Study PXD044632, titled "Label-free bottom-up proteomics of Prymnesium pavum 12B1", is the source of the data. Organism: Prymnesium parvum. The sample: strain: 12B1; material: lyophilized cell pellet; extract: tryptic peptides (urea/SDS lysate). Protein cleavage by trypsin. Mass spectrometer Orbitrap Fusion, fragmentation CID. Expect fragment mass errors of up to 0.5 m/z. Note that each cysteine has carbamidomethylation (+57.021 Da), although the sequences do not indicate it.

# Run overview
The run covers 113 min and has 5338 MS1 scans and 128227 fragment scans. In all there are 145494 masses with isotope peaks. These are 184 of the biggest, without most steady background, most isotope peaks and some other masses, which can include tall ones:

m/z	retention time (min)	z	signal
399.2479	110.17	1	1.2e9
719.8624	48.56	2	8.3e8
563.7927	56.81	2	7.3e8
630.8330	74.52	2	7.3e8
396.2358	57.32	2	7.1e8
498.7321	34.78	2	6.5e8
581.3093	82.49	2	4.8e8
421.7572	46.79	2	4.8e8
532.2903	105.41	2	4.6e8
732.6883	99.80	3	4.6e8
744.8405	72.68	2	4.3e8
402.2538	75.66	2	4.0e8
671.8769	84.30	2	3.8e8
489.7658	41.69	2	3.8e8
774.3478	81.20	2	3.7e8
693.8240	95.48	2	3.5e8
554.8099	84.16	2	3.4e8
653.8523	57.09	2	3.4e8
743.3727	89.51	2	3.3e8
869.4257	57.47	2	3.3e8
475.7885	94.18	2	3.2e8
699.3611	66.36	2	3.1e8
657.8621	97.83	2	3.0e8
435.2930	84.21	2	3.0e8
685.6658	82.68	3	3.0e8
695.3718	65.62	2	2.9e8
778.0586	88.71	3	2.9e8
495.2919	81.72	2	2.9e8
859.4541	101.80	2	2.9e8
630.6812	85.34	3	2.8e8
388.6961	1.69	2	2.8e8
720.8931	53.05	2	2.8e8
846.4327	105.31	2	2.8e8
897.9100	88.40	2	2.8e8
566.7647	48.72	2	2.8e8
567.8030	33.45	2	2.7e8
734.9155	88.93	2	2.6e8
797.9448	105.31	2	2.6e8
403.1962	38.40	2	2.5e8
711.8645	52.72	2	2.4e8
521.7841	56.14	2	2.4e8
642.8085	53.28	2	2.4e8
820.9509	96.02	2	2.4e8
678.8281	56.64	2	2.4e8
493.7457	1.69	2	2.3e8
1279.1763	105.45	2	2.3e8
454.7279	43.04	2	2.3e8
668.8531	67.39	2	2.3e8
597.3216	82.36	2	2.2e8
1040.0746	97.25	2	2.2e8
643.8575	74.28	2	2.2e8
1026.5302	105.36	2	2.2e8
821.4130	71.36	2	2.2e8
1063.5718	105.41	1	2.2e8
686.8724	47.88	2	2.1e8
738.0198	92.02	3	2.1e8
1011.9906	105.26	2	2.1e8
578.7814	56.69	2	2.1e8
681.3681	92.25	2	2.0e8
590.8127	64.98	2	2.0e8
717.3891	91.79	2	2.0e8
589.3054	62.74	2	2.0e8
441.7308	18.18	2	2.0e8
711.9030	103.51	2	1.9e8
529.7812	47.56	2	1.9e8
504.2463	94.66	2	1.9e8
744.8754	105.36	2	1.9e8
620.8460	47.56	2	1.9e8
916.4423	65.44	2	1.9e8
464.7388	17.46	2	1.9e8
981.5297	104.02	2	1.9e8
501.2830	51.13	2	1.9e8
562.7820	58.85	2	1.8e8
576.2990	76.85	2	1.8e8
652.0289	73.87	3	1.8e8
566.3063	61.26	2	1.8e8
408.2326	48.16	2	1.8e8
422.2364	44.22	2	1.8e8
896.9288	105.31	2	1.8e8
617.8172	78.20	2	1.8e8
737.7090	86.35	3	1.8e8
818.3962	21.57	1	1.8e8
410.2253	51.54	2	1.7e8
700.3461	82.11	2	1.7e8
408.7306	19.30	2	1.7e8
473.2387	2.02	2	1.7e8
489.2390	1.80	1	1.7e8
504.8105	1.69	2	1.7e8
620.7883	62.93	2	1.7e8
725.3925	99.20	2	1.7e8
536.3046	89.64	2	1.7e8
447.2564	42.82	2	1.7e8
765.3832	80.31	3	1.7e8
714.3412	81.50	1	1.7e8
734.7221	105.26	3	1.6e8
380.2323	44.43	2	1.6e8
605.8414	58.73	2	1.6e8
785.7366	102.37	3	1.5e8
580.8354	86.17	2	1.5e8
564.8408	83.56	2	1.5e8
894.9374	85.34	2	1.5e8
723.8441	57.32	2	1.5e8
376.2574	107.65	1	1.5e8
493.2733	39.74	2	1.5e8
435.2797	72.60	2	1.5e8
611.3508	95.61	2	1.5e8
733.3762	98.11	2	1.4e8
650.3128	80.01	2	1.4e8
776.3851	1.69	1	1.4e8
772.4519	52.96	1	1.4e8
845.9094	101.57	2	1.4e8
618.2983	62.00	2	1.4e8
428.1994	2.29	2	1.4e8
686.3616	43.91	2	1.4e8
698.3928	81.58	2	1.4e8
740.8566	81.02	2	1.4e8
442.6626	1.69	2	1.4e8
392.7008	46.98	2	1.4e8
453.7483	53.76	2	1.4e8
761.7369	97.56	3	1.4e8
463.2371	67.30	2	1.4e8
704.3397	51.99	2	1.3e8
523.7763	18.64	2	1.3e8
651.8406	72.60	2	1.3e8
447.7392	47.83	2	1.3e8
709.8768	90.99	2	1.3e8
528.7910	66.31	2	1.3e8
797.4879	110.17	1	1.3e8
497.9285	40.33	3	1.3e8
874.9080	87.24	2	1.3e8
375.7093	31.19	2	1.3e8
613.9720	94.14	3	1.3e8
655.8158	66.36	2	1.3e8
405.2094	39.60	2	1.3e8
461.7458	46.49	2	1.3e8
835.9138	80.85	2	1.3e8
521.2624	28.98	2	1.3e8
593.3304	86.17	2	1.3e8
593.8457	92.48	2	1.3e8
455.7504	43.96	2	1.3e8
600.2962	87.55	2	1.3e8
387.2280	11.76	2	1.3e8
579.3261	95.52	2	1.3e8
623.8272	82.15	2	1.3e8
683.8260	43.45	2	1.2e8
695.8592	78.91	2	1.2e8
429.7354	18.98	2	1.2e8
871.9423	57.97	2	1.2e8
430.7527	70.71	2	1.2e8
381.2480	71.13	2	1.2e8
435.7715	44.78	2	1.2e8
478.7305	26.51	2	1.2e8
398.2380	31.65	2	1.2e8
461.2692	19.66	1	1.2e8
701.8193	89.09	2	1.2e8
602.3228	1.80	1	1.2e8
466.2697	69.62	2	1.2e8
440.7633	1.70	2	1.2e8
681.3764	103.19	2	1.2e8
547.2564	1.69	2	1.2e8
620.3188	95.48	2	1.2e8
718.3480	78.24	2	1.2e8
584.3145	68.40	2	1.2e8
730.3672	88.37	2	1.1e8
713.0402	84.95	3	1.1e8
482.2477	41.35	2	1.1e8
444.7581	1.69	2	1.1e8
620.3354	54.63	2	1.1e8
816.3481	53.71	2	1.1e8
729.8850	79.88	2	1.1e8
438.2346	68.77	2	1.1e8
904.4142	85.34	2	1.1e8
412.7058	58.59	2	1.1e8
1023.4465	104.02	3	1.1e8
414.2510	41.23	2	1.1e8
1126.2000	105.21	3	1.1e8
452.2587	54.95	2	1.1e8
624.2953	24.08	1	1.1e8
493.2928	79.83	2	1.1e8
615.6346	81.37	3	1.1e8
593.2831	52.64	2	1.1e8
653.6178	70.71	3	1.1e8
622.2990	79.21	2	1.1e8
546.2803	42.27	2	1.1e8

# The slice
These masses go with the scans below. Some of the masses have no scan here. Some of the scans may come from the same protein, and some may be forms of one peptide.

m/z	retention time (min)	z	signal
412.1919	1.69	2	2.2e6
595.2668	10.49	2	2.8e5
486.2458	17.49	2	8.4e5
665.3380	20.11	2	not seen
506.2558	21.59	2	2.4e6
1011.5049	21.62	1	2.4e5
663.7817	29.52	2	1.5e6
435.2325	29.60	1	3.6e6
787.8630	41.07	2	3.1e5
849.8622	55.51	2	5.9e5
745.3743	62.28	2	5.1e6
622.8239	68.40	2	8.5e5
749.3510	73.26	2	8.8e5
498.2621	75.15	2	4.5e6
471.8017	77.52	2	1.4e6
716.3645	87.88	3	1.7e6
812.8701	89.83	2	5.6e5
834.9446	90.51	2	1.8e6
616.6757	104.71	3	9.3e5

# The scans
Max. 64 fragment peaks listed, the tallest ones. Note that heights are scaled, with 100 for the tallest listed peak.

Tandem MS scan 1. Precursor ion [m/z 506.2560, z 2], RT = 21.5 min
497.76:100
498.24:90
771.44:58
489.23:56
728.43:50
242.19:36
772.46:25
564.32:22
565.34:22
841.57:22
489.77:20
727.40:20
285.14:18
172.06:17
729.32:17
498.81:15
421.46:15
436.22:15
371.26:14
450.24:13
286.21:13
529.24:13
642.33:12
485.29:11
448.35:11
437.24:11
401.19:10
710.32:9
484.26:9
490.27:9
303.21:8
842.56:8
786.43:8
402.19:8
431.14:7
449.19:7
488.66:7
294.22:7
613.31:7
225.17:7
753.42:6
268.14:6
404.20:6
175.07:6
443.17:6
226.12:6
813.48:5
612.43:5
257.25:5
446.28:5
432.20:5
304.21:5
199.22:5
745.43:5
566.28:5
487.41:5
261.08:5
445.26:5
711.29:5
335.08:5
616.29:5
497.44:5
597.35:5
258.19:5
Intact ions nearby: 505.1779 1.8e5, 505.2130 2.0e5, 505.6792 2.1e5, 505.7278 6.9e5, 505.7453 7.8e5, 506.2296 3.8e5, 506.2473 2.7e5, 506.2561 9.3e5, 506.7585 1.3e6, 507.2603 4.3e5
Assigned peaks: y3 at 335.08, y4 at 436.22, y5 at 564.32, y6 at 727.40, b2 at 172.06, b3 at 285.14, b4 at 448.35, y6-NH3 at 710.32, b3-NH3 at 268.14, b4-NH3 at 431.14, a3 at 257.25, precursor-NH3^2+ at 498.24, y6-NH3 isotope at 711.29
Candidates:
1. GNLYQTTSK: 0.99

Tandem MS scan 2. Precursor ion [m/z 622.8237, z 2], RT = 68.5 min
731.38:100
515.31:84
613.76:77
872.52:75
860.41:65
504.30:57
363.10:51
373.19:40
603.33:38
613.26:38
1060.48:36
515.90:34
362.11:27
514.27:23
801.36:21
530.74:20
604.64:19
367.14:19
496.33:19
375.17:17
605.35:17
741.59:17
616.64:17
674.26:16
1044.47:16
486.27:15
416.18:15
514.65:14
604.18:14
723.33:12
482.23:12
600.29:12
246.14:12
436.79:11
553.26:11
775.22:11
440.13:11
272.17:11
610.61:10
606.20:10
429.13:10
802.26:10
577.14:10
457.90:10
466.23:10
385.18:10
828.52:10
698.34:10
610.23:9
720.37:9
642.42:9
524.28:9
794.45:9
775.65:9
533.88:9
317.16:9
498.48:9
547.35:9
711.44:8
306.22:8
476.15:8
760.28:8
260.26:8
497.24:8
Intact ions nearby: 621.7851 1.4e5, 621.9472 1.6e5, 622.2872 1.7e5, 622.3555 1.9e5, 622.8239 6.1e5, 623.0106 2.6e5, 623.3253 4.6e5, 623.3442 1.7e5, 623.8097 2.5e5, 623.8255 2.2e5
Assigned peaks: y2 at 246.14, y3 at 375.17, y4 at 504.30, y5 at 603.33, y6 at 674.26, y7 at 731.38, y8 at 860.41, y10 at 1060.48, y10^2+ at 530.74, b3 at 272.17, b4 at 385.18, b5 at 514.27, b7 at 642.42, b4-H2O at 367.14, b5-H2O at 496.33, b6-H2O at 553.26, b8-H2O at 723.33, a5 or y4-H2O at 486.27, precursor-H2O^2+ at 613.76, b5-H2O isotope at 497.24, y5 isotope at 604.18
Candidates:
1. LASLEGAVEEAR: 0.99

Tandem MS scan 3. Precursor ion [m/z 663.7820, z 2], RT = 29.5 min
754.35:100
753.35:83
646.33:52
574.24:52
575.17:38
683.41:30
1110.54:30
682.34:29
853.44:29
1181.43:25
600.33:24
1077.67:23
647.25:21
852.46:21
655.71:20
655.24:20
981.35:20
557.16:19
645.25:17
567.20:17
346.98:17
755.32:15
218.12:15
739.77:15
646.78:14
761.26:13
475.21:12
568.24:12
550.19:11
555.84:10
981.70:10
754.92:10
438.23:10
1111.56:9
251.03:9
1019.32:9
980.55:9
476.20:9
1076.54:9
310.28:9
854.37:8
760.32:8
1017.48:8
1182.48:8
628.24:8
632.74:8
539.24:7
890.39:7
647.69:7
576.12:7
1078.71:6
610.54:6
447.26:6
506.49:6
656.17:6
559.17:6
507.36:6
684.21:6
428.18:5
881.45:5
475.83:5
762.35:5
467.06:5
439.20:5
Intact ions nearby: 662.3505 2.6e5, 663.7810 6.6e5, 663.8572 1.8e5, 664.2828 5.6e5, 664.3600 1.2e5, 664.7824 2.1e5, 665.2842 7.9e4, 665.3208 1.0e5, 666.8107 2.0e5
Assigned peaks: y2 at 310.28, y3 at 438.23, y4 at 567.20, y5 at 682.34, y6 at 753.35, y7 at 852.46, y8 at 980.55, b2 at 218.12, b3 at 346.98, b4 at 475.21, b5 at 574.24, b6 at 645.25, b7 at 760.32, b9 at 1017.48, y4-NH3 at 550.19, b5-NH3 at 557.16, b6-NH3 at 628.24, a4 at 447.26
Candidates:
1. GCEQVADEQYK: 0.99

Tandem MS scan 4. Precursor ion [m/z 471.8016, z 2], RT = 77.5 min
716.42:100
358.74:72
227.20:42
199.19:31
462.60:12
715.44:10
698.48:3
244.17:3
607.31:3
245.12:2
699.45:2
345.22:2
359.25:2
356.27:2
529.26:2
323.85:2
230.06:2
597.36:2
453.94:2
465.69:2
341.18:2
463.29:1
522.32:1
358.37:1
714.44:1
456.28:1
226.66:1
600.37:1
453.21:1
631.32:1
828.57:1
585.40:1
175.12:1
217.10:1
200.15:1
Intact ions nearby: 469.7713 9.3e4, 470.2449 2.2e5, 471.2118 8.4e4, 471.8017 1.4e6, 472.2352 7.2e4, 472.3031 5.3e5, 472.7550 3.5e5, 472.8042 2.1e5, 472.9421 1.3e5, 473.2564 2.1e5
Assigned peaks: y2 at 244.17, y6 at 716.42, y6^2+ at 358.74, b2 at 227.20, y6-H2O at 698.48, a2 at 199.19, precursor-H2O^2+ at 462.60
Candidates:
1. LLPYIVPK: 0.70
2. another sequence or form: 0.30

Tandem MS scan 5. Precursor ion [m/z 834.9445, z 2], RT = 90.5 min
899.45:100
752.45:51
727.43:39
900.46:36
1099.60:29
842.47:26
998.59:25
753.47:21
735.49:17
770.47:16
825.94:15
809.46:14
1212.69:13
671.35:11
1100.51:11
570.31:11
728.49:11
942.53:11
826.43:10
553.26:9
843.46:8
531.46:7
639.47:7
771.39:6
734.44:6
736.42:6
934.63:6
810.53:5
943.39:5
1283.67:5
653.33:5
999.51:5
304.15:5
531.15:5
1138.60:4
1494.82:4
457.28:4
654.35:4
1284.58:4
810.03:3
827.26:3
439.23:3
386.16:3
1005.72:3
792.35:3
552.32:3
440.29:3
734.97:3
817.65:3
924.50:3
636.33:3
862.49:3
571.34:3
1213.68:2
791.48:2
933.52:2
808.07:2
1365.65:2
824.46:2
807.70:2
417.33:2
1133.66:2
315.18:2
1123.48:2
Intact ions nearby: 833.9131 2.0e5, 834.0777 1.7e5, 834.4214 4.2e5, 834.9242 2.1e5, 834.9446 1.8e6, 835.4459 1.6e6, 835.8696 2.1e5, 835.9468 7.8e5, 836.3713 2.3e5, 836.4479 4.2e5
Assigned peaks: y2 at 304.15, y3 at 417.33, y4 at 531.46, y6 at 727.43, y7 at 842.47, y8 at 899.45, y9 at 998.59, y10 at 1099.60, y11 at 1212.69, y12 at 1283.67, y14^2+ at 734.44, y15^2+ at 791.48, b3 at 315.18, b4 at 386.16, b5 at 457.28, b6 at 570.31, b7 at 671.35, b8 at 770.47, b10 at 942.53, b12 at 1138.60, b14 at 1365.65, b15 at 1494.82, y7-H2O at 824.46, b5-H2O at 439.23, b6-H2O at 552.32, b6-NH3 at 553.26, b7-H2O at 653.33, b8-H2O at 752.45, b9-H2O at 809.46, b10-H2O at 924.50, precursor-H2O^2+ at 825.94, b6 isotope at 571.34, y6 isotope at 728.49, b8 isotope at 771.39, y7 isotope at 843.46, y8 isotope at 900.46, b10 isotope at 943.39, y9 isotope at 999.51, y10 isotope at 1100.51, y11 isotope at 1213.68, y12 isotope at 1284.58
Candidates:
1. SNLAALTVGDPVNLER: 0.99

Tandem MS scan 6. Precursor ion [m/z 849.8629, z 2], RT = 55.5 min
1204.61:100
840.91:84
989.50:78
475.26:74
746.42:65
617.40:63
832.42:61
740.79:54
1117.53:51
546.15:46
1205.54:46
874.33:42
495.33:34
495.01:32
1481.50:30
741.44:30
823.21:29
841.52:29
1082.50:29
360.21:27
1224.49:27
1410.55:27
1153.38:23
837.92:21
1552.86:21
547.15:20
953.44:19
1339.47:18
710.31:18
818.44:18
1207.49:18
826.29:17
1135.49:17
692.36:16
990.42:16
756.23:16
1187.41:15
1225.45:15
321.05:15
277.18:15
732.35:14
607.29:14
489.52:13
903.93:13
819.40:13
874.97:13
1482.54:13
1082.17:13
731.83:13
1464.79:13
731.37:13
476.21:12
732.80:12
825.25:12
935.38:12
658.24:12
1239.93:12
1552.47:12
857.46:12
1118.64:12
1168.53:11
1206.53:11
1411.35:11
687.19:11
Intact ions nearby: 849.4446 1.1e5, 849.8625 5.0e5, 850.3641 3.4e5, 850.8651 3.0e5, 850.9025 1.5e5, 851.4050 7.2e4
Assigned peaks: y4 at 360.21, y5 at 475.26, y6 at 546.15, y7 at 617.40, y8 at 746.42, y9 at 874.33, y10 at 989.50, y11 at 1117.53, y12 at 1204.61, y14^2+ at 740.79, b4 at 495.01, b6 at 710.31, b7 at 825.25, b8 at 953.44, b9 at 1082.50, b10 at 1153.38, b11 at 1224.49, b12 at 1339.47, b13 at 1410.55, b14 at 1481.50, b15 at 1552.47, y9-NH3 at 857.46, b6-H2O at 692.36, b8-H2O at 935.38, b10-H2O at 1135.49, b11-NH3 at 1207.49, precursor-H2O^2+ at 840.91, y5 isotope at 476.21, y6 isotope at 547.15, y10 isotope at 990.42, y11 isotope at 1118.64, y12 isotope at 1205.54, b11 isotope at 1225.45, b14 isotope at 1482.54
Candidates:
1. SMFESQDQEAADAAAK: 0.99

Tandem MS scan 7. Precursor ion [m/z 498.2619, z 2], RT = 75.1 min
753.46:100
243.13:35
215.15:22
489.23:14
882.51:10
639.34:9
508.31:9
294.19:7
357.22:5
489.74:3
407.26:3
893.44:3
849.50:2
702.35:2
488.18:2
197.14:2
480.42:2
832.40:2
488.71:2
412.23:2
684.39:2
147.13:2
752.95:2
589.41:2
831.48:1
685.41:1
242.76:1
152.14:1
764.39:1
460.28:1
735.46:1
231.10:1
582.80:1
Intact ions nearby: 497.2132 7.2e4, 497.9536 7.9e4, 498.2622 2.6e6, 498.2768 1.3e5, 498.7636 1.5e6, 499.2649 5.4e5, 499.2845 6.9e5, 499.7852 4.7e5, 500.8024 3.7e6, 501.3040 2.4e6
Assigned peaks: y1 at 147.13, y2 at 294.19, y3 at 407.26, y4 at 508.31, y5 at 639.34, y6 at 753.46, y7 at 882.51, b2 at 243.13, b3 at 357.22, b4 at 488.18, b6 at 702.35, b7 at 849.50, b6-H2O at 684.39, b7-NH3 at 832.40, a2 at 215.15, precursor-H2O^2+ at 489.23
Candidates:
1. LENMTLFK: 0.99

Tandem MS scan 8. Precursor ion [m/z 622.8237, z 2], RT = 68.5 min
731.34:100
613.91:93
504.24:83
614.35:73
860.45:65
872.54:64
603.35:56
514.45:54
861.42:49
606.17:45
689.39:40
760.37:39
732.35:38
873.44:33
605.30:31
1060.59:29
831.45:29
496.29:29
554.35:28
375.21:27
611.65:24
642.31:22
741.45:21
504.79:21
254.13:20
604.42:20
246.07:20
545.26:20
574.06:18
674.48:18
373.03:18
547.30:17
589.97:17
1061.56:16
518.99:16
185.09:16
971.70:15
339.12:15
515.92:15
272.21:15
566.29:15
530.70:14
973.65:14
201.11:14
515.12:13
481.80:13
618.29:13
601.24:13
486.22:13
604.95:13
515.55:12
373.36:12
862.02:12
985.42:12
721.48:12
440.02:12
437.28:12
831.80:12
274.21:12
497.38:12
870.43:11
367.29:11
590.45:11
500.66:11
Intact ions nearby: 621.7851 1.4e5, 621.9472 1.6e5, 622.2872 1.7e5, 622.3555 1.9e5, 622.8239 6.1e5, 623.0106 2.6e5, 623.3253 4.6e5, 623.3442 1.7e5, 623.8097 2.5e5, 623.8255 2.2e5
The same precursor as scan 2 and at about the same time. The peaks in common include scan 2's y2, y3, y4, y5, y6, y7, y8 and y10.
Assigned peaks: y2 at 246.07, y3 at 375.21, y4 at 504.24, y5 at 603.35, y6 at 674.48, y7 at 731.34, y8 at 860.45, y9 at 973.65, y10 at 1060.59, y11^2+ at 566.29, b2 at 185.09, b3 at 272.21, b5 at 514.45, b7 at 642.31, b8 at 741.45, b9 at 870.43, y4-H2O at 486.22, b3-H2O at 254.13, b4-H2O at 367.29, b5-H2O at 496.29, precursor-H2O^2+ at 613.91, b5-H2O isotope at 497.38, y5 isotope at 604.42, y7 isotope at 732.35, y10 isotope at 1061.56
Candidates:
1. LASLEGAVEEAR: 0.99

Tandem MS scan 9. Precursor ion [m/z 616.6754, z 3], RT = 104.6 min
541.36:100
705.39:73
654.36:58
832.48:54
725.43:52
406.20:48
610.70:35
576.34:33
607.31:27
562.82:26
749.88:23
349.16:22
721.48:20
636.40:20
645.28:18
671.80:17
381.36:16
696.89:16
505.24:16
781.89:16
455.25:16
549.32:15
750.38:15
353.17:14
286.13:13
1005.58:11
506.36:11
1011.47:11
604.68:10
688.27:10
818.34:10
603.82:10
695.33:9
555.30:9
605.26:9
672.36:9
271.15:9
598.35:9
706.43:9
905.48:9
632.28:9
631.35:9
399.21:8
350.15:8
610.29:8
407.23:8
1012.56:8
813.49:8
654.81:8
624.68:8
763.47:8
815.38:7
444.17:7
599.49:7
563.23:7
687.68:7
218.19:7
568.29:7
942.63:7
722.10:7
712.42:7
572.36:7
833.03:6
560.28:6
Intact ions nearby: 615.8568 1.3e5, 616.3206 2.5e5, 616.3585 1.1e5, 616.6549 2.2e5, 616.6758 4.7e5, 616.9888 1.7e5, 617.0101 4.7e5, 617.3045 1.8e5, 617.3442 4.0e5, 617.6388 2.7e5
Assigned peaks: y4 at 444.17, y5 at 541.36, y5^2+ at 271.15, y11^2+ at 632.28, y12^2+ at 696.89, y13^2+ at 725.43, y14^2+ at 781.89, y15^2+ at 832.48, b3 at 286.13, b4 at 399.21, b11^2+ at 603.82, b12^2+ at 654.36, precursor-H2O^3+ at 610.70
Candidates:
1. ALTLGEELEHLTPVVAR: 0.99

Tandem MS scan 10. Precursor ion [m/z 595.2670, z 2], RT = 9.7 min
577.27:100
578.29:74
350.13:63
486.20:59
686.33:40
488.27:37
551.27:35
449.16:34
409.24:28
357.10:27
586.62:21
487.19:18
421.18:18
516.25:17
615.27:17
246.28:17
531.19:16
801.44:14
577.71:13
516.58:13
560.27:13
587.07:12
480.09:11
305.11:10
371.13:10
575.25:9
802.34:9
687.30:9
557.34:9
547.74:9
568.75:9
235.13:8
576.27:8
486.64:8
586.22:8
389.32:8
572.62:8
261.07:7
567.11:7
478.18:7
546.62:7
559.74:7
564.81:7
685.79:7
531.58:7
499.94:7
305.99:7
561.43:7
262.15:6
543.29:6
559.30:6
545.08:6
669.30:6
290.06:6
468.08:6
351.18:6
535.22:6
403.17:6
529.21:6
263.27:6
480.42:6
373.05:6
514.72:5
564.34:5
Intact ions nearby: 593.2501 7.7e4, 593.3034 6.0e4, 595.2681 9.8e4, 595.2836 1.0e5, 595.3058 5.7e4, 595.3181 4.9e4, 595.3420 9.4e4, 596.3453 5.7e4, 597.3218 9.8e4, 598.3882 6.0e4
Assigned peaks: y3 at 261.07, y5 at 486.20, y6 at 615.27, y7 at 686.33, y8 at 801.44, b6 at 575.25, y7-NH3 at 669.30, b4-H2O at 371.13, a3 at 290.06, y7 isotope at 687.30, y8 isotope at 802.34
Candidates:
1. ESTADAEPQGGK: 0.99

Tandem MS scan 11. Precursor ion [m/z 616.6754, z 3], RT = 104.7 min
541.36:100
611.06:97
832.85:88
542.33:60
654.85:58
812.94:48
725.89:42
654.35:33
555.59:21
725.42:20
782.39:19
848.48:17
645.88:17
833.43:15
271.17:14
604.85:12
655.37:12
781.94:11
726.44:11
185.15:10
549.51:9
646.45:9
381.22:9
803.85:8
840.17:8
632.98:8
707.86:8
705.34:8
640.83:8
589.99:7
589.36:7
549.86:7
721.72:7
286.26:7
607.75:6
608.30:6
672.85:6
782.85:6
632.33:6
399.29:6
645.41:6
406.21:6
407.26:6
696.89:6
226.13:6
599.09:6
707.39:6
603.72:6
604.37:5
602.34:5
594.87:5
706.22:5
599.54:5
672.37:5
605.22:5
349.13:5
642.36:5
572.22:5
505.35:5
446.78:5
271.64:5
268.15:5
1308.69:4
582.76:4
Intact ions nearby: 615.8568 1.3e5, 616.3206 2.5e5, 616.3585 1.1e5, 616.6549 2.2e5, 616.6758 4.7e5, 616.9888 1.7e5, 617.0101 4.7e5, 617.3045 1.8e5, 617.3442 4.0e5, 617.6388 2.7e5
The same precursor as scan 9 and at about the same time. Recurring here: scan 9's b4, b12^2+, y5, y5^2+, y11^2+, y12^2+, y13^2+ and y15^2+.
Assigned peaks: y5 at 541.36, y5^2+ at 271.17, y6 at 642.36, y8^2+ at 446.78, y11^2+ at 632.33, y12^2+ at 696.89, y13^2+ at 725.42, y14^2+ at 782.39, y15^2+ at 832.85, y15^3+ at 555.59, b2 at 185.15, b3 at 286.26, b4 at 399.29, b12^2+ at 654.35, y15-H2O^3+ at 549.51, b3-H2O at 268.15, b4-H2O at 381.22, precursor-H2O^3+ at 611.06
Candidates:
1. ALTLGEELEHLTPVVAR: 0.99

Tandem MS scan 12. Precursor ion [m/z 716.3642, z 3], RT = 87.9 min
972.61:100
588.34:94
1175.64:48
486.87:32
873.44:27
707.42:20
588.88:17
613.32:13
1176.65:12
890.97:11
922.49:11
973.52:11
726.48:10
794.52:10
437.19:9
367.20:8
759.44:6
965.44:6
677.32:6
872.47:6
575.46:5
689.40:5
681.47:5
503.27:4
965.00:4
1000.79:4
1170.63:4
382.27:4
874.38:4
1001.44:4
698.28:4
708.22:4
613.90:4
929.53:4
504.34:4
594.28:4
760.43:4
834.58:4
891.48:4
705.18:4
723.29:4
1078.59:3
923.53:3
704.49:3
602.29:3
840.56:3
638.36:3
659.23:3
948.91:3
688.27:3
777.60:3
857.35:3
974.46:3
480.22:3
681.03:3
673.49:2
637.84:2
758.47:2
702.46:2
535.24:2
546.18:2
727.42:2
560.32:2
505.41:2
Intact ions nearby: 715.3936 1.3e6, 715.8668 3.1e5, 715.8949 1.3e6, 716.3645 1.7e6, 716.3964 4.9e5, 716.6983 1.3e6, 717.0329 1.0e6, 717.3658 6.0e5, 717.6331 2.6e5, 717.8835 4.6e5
Assigned peaks: y3 at 367.20, y4 at 480.22, y5 at 594.28, y7 at 794.52, y8 at 922.49, y10 at 1078.59, y11 at 1175.64, y11^2+ at 588.34, y12^2+ at 637.84, b7 at 726.48, b8 at 873.44, b8^2+ at 437.19, b9^2+ at 486.87, b12^2+ at 613.32, b16^2+ at 834.58, b17^2+ at 890.97, b18^2+ or b9 at 972.61, b7 isotope at 727.42, b8 isotope at 874.38, y8 isotope at 923.53, y11 isotope at 1176.65
Candidates:
1. HLPGYTGFVPGVQAENIYGK: 0.99

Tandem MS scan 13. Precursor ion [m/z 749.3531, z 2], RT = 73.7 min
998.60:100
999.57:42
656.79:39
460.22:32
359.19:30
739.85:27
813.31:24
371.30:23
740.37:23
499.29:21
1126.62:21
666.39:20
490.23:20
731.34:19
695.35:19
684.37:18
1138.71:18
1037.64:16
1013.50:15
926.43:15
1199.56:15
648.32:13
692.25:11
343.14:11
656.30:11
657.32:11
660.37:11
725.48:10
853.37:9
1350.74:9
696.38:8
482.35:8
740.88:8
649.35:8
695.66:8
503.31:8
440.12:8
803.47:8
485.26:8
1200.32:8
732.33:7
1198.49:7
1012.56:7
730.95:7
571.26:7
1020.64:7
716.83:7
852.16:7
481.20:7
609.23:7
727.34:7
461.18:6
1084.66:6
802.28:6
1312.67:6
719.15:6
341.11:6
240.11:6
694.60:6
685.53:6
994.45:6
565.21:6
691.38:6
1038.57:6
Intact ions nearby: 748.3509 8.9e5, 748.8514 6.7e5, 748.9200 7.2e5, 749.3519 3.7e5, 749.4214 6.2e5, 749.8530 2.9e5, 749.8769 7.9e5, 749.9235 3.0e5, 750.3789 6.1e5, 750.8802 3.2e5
Assigned peaks: no assignments
Candidates: not identified

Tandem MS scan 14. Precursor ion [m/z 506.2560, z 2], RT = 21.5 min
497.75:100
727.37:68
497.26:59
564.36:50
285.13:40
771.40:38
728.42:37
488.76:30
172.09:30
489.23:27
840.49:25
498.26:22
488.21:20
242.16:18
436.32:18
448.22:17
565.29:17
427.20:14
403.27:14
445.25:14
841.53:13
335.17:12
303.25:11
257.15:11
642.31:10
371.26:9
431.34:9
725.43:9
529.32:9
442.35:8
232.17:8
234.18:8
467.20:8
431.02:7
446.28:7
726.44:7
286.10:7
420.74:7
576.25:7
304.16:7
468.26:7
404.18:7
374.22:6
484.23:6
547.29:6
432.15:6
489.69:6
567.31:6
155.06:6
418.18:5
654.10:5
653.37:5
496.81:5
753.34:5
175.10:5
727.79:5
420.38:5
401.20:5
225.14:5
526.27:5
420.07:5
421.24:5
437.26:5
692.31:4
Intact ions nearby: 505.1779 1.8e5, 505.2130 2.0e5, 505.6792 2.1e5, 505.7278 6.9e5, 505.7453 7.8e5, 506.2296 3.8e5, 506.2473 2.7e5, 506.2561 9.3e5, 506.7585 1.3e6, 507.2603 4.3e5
Same precursor as scan 1 and at about the same time. Shared peaks include that scan's b2, b3, b4, y3, y4, y5 and y6.
Assigned peaks: y2 at 234.18, y3 at 335.17, y4 at 436.32, y5 at 564.36, y6 at 727.37, y7 at 840.49, y7^2+ at 420.74, b2 at 172.09, b3 at 285.13, b4 at 448.22, b5 at 576.25, y4-H2O at 418.18, y5-NH3 at 547.29, b2-NH3 at 155.06, a3 at 257.15, precursor-H2O^2+ at 497.75, y4 isotope at 437.26, y5 isotope at 565.29, y7 isotope at 841.53
Candidates:
1. GNLYQTTSK: 0.99

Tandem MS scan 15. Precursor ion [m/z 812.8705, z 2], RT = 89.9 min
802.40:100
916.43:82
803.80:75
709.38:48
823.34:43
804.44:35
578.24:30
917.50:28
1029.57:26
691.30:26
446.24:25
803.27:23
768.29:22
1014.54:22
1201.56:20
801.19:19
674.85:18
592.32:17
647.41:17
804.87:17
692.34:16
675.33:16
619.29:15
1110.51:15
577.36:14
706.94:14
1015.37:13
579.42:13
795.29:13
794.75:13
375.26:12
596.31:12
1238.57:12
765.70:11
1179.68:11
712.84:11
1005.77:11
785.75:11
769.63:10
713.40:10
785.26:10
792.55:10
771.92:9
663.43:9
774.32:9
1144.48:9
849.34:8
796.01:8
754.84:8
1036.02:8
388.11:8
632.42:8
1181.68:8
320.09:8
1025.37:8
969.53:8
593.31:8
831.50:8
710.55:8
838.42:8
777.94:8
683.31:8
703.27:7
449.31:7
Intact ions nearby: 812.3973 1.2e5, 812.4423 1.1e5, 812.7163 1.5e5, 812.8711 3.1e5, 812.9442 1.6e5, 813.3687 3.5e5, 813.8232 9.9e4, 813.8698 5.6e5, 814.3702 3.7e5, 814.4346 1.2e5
Assigned peaks: y3 at 375.26, y4 at 446.24, y5 at 577.36, y7 at 802.40, y8 at 916.43, y9 at 1029.57, y10 at 1144.48, y11 at 1201.56, y12^2+ at 674.85, b5 at 596.31, b6 at 709.38, b7 at 823.34, b5-H2O at 578.24, b6-H2O at 691.30, precursor-H2O^2+ at 803.80, b5-H2O isotope at 579.42, b6 isotope at 710.55, y7 isotope at 803.27, y8 isotope at 917.50
Candidates:
1. EFFGDINPQMAEAR: 0.99

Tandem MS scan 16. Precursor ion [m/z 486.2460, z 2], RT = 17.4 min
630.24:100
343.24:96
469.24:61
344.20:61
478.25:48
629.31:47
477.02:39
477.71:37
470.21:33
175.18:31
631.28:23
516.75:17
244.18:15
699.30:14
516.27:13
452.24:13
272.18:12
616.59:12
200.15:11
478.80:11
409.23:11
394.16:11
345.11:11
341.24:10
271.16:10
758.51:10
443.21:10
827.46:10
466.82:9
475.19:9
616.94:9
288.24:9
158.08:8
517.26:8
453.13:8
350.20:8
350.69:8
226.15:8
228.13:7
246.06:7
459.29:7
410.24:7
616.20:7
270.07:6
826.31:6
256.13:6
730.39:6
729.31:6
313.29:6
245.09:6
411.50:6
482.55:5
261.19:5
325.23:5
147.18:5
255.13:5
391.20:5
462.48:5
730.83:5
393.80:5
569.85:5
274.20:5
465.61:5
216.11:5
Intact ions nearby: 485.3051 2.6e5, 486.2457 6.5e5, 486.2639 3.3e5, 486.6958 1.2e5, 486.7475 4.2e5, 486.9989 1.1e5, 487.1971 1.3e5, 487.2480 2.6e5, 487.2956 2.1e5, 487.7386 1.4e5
Assigned peaks: y1 at 175.18, y2 at 246.06, y3 at 343.24, y8^2+ at 350.69, b3 at 272.18, b6 at 443.21, b8 at 629.31, y1-NH3 at 158.08, y2-H2O at 228.13, y3-H2O at 325.23, a3 at 244.18, precursor-H2O^2+ at 477.02
Candidates:
1. SAIGGGADPAR: 0.25
2. KPGGDSSPAR: 0.05
3. another sequence or form: 0.70
More than one sequence is compatible with the scan.

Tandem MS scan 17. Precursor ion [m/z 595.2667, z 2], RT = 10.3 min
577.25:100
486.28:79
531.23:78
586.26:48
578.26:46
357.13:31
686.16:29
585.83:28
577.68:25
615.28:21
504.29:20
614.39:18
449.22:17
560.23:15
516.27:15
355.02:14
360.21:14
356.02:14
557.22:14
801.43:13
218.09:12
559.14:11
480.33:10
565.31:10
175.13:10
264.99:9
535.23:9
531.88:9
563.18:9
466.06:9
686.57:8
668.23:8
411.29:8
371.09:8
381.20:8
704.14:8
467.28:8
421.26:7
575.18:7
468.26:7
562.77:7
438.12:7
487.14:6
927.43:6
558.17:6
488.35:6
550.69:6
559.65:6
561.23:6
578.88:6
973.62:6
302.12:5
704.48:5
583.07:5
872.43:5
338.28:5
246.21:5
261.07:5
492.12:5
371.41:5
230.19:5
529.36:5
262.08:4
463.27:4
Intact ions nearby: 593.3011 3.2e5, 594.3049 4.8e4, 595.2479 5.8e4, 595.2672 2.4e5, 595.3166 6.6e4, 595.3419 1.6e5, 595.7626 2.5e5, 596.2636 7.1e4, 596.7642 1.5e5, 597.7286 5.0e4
Same precursor as scan 10. Shared peaks include that scan's b6, y3, y5, y6 and y7.
Assigned peaks: y3 at 261.07, y5 at 486.28, y6 at 615.28, y7 at 686.57, y9 at 872.43, y10 at 973.62, y11^2+ at 531.23, b5 at 504.29, b6 at 575.18, b7 at 704.14, b6-H2O at 557.22, y8 or b8 at 801.43, precursor-H2O^2+ at 586.26, y5 isotope at 487.14, b6-H2O isotope at 558.17
Candidates:
1. ESTADAEPQGGK: 0.99

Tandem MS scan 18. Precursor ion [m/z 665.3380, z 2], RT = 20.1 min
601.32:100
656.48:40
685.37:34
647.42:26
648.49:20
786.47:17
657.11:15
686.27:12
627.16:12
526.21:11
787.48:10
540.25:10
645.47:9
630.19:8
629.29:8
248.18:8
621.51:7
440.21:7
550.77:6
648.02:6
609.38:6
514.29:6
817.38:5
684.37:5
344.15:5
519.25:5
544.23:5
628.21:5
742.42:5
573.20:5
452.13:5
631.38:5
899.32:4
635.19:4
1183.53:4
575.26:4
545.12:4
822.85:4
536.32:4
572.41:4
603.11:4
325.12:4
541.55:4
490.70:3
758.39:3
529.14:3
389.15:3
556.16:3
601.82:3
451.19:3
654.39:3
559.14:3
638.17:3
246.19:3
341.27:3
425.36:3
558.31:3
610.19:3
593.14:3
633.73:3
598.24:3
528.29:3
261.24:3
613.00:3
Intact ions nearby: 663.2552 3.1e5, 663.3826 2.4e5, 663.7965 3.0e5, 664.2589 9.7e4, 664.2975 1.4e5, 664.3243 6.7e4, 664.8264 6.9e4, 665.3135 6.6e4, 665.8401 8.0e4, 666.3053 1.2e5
Assigned peaks: y2 at 261.24, y3 at 389.15, y6 at 685.37, y7 at 786.47, y13^2+ at 630.19, b5 at 344.15, b7 at 544.23, b8 at 645.47, b9 at 742.42, b13 at 1183.53, b7-H2O at 526.21, b8-H2O at 627.16, precursor-H2O^2+ at 656.48, b8-H2O isotope at 628.21, y6 isotope at 686.27, y7 isotope at 787.48
Candidates:
1. ASAGGSLTPAQQNK: 0.99

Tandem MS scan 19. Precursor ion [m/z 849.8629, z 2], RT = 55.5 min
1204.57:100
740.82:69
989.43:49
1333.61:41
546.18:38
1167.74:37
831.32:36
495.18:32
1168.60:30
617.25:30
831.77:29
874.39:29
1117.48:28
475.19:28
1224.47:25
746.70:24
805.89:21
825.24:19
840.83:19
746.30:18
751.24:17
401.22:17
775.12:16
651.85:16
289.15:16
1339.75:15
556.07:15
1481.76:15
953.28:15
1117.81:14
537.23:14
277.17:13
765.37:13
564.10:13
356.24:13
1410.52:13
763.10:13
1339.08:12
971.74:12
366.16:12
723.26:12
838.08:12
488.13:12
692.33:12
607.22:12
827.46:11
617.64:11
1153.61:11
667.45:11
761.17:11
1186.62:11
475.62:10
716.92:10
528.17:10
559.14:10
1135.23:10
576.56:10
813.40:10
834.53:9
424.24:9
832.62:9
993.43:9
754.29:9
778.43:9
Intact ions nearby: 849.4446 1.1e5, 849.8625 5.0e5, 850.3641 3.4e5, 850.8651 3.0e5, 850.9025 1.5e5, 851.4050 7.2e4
Same precursor as scan 6 and at about the same time. Shared peaks include that scan's y6, y7, y8, y9, y10, y11, y12 and y14^2+.
Assigned peaks: y3 at 289.15, y5 at 475.19, y6 at 546.18, y7 at 617.25, y8 at 746.30, y9 at 874.39, y10 at 989.43, y11 at 1117.48, y12 at 1204.57, y13 at 1333.61, y13^2+ at 667.45, y14^2+ at 740.82, b3 at 366.16, b4 at 495.18, b7 at 825.24, b8 at 953.28, b11 at 1224.47, b13 at 1410.52, b5-H2O at 564.10, b6-H2O at 692.33, precursor-H2O^2+ at 840.83
Candidates:
1. SMFESQDQEAADAAAK: 0.99

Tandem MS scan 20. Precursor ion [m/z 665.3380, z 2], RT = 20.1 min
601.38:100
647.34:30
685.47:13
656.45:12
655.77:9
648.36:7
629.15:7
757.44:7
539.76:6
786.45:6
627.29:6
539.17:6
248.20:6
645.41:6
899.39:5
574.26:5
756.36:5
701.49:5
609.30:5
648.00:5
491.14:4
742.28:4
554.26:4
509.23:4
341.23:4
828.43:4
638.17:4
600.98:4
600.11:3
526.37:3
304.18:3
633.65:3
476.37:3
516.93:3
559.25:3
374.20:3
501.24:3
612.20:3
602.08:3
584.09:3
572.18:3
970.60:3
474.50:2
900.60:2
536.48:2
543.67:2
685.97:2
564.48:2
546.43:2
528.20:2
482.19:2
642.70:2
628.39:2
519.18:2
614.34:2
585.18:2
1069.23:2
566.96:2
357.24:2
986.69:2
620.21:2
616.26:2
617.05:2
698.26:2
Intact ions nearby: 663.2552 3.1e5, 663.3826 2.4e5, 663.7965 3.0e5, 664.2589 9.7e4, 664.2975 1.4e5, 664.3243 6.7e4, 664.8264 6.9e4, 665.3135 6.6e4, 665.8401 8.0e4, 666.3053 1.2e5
Same precursor as scan 18 and at about the same time. Shared peaks include that scan's b8, b9, y6 and y7.
Assigned peaks: y6 at 685.47, y7 at 786.45, y8 at 899.39, b8 at 645.41, b9 at 742.28, b7-H2O at 526.37, b8-H2O at 627.29, precursor-H2O^2+ at 656.45, b8-H2O isotope at 628.39
Candidates:
1. ASAGGSLTPAQQNK: 0.90

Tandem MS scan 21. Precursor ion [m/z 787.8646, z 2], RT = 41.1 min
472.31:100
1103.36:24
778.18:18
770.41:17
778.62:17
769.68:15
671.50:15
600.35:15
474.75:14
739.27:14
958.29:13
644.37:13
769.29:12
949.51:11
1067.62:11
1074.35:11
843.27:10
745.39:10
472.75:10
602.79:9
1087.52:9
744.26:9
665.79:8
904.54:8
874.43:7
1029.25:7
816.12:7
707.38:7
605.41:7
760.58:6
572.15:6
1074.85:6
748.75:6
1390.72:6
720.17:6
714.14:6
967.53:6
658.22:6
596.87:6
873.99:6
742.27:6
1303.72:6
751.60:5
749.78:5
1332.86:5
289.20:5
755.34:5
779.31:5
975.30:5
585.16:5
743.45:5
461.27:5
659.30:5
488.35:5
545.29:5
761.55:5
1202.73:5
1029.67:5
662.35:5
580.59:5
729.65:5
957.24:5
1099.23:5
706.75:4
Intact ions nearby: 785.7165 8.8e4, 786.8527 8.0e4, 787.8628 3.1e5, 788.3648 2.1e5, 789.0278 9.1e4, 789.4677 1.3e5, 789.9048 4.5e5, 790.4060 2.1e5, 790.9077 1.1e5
Assigned peaks: y4 at 472.31, y5 at 600.35, y6 at 671.50, y8 at 843.27, y9 at 958.29, y10 at 1087.52, y11 at 1202.73, y12 at 1303.72, y13 at 1390.72, b5 at 488.35, b9 at 904.54, b10 at 975.30, b11 at 1103.36, y7-NH3 at 769.29
Candidates:
1. LASTDEDGDAQPLSR: 0.99

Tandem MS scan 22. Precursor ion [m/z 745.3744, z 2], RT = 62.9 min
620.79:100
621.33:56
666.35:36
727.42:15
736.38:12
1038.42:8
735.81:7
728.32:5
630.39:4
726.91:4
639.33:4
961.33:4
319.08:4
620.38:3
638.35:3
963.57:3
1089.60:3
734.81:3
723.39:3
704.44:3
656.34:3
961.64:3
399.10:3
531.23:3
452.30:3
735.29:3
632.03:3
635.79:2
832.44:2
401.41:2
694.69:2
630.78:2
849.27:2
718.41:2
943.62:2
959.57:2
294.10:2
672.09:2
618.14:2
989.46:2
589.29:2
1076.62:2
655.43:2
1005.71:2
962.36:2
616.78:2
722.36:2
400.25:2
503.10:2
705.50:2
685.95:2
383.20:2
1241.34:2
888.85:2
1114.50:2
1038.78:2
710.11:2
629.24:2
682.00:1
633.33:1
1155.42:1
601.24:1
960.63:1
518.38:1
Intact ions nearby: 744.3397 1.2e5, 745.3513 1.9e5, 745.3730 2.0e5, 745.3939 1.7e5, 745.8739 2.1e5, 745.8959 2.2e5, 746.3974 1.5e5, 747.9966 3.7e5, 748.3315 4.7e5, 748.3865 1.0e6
Assigned peaks: y6 at 704.44, y7 at 832.44, y8 at 961.64, y11^2+ at 638.35, a6 at 630.39, precursor-H2O^2+ at 736.38, y6 isotope at 705.50
Candidates:
1. TIDAQEQDTSLLR: 0.90

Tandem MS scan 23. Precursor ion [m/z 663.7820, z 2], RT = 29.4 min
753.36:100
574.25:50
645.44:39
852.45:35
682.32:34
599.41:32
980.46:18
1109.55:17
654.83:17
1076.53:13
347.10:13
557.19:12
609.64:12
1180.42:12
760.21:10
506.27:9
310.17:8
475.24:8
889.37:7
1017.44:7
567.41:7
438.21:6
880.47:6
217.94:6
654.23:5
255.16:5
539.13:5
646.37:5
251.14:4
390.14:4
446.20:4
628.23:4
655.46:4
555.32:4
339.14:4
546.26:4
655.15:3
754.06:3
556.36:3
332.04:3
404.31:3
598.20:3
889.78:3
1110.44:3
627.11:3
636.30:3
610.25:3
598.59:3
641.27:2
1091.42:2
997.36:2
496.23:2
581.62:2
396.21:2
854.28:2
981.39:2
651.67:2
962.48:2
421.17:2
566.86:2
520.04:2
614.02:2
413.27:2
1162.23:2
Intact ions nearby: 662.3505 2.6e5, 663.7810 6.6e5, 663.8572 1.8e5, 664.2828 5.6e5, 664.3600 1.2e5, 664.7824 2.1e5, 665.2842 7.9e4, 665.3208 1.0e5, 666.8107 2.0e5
Same precursor as scan 3 and at about the same time. The peaks in common include that scan's b9, y2, y3, y4, y5, y6, y7 and y8.
Assigned peaks: y2 at 310.17, y3 at 438.21, y4 at 567.41, y5 at 682.32, y6 at 753.36, y7 at 852.45, y8 at 980.46, y9 at 1109.55, y9^2+ at 555.32, b2 at 217.94, b3 at 347.10, b4 at 475.24, b5 at 574.25, b6 at 645.44, b7 at 760.21, b8 at 889.37, b9 at 1017.44, b10 at 1180.42, y3-NH3 at 421.17, y8-H2O at 962.48, y9-H2O at 1091.42, b5-NH3 at 557.19, b6-NH3 at 628.23, precursor-H2O^2+ at 654.83, b6 isotope at 646.37, y8 isotope at 981.39, y9 isotope at 1110.44
Candidates:
1. GCEQVADEQYK: 0.99

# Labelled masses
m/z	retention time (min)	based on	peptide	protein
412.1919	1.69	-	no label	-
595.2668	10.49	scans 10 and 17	ESTADAEPQGGK	H(+)-exporting diphosphatase (A0AB34IG66)
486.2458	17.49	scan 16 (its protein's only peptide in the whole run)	SAIGGGADPAR (only a guess)	EF-hand domain-containing protein (A0AB34J020), if the peptide is right (rests on one peptide)
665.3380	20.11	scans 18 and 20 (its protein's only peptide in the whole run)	ASAGGSLTPAQQNK	Zinc finger LSD1-type domain-containing protein (A0AB34J1Q5) (rests on one peptide)
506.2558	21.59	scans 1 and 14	GNLYQTTSK	Ciliary microtubule inner protein 2A-C-like domain-containing protein (A0AB34JB08)
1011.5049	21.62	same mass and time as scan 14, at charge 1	GNLYQTTSK	Ciliary microtubule inner protein 2A-C-like domain-containing protein (A0AB34JB08)
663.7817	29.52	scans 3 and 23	GCEQVADEQYK	Ciliary microtubule inner protein 2A-C-like domain-containing protein (A0AB34JB08)
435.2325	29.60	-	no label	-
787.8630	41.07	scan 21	LASTDEDGDAQPLSR	G domain-containing protein (A0AB34IUU7)
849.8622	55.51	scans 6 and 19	SMFESQDQEAADAAAK	H(+)-exporting diphosphatase (A0AB34IG66)
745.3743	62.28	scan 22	TIDAQEQDTSLLR	G domain-containing protein (A0AB34IUU7)
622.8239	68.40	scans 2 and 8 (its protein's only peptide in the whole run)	LASLEGAVEEAR	Uncharacterized protein (A0AB34IP73) (rests on one peptide)
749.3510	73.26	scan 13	no label	-
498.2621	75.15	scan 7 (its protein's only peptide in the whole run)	LENMTLFK	CS domain-containing protein (A0AB34IKK9) (rests on one peptide)
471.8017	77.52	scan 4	LLPYIVPK (uncertain)	Riboflavin synthase (A0AB34JMC6), if the peptide is right
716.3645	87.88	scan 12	HLPGYTGFVPGVQAENIYGK	Ciliary microtubule inner protein 2A-C-like domain-containing protein (A0AB34JB08)
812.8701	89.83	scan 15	EFFGDINPQMAEAR	H(+)-exporting diphosphatase (A0AB34IG66)
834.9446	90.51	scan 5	SNLAALTVGDPVNLER	Riboflavin synthase (A0AB34JMC6)
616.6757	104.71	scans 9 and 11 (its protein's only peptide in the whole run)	ALTLGEELEHLTPVVAR	Uncharacterized protein (A0AB34JX01) (rests on one peptide)

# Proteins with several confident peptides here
- Scans 1, 3, 12, 14 and 23: 3 peptides of Ciliary microtubule inner protein 2A-C-like domain-containing protein (AB1Y20_002407, A0AB34JB08). These scans cover residues 107-117, 309-328 and 507-515 of its 557 residues.
- Scans 6, 10, 15, 17 and 19: 3 peptides of H(+)-exporting diphosphatase (AB1Y20_013839, A0AB34IG66). These scans cover residues 92-107 and 117-142 of its 146 residues.
- Scans 21 and 22: 2 peptides of G domain-containing protein (AB1Y20_007786, A0AB34IUU7). These scans cover residues 76-88 and 639-653 of its 656 residues.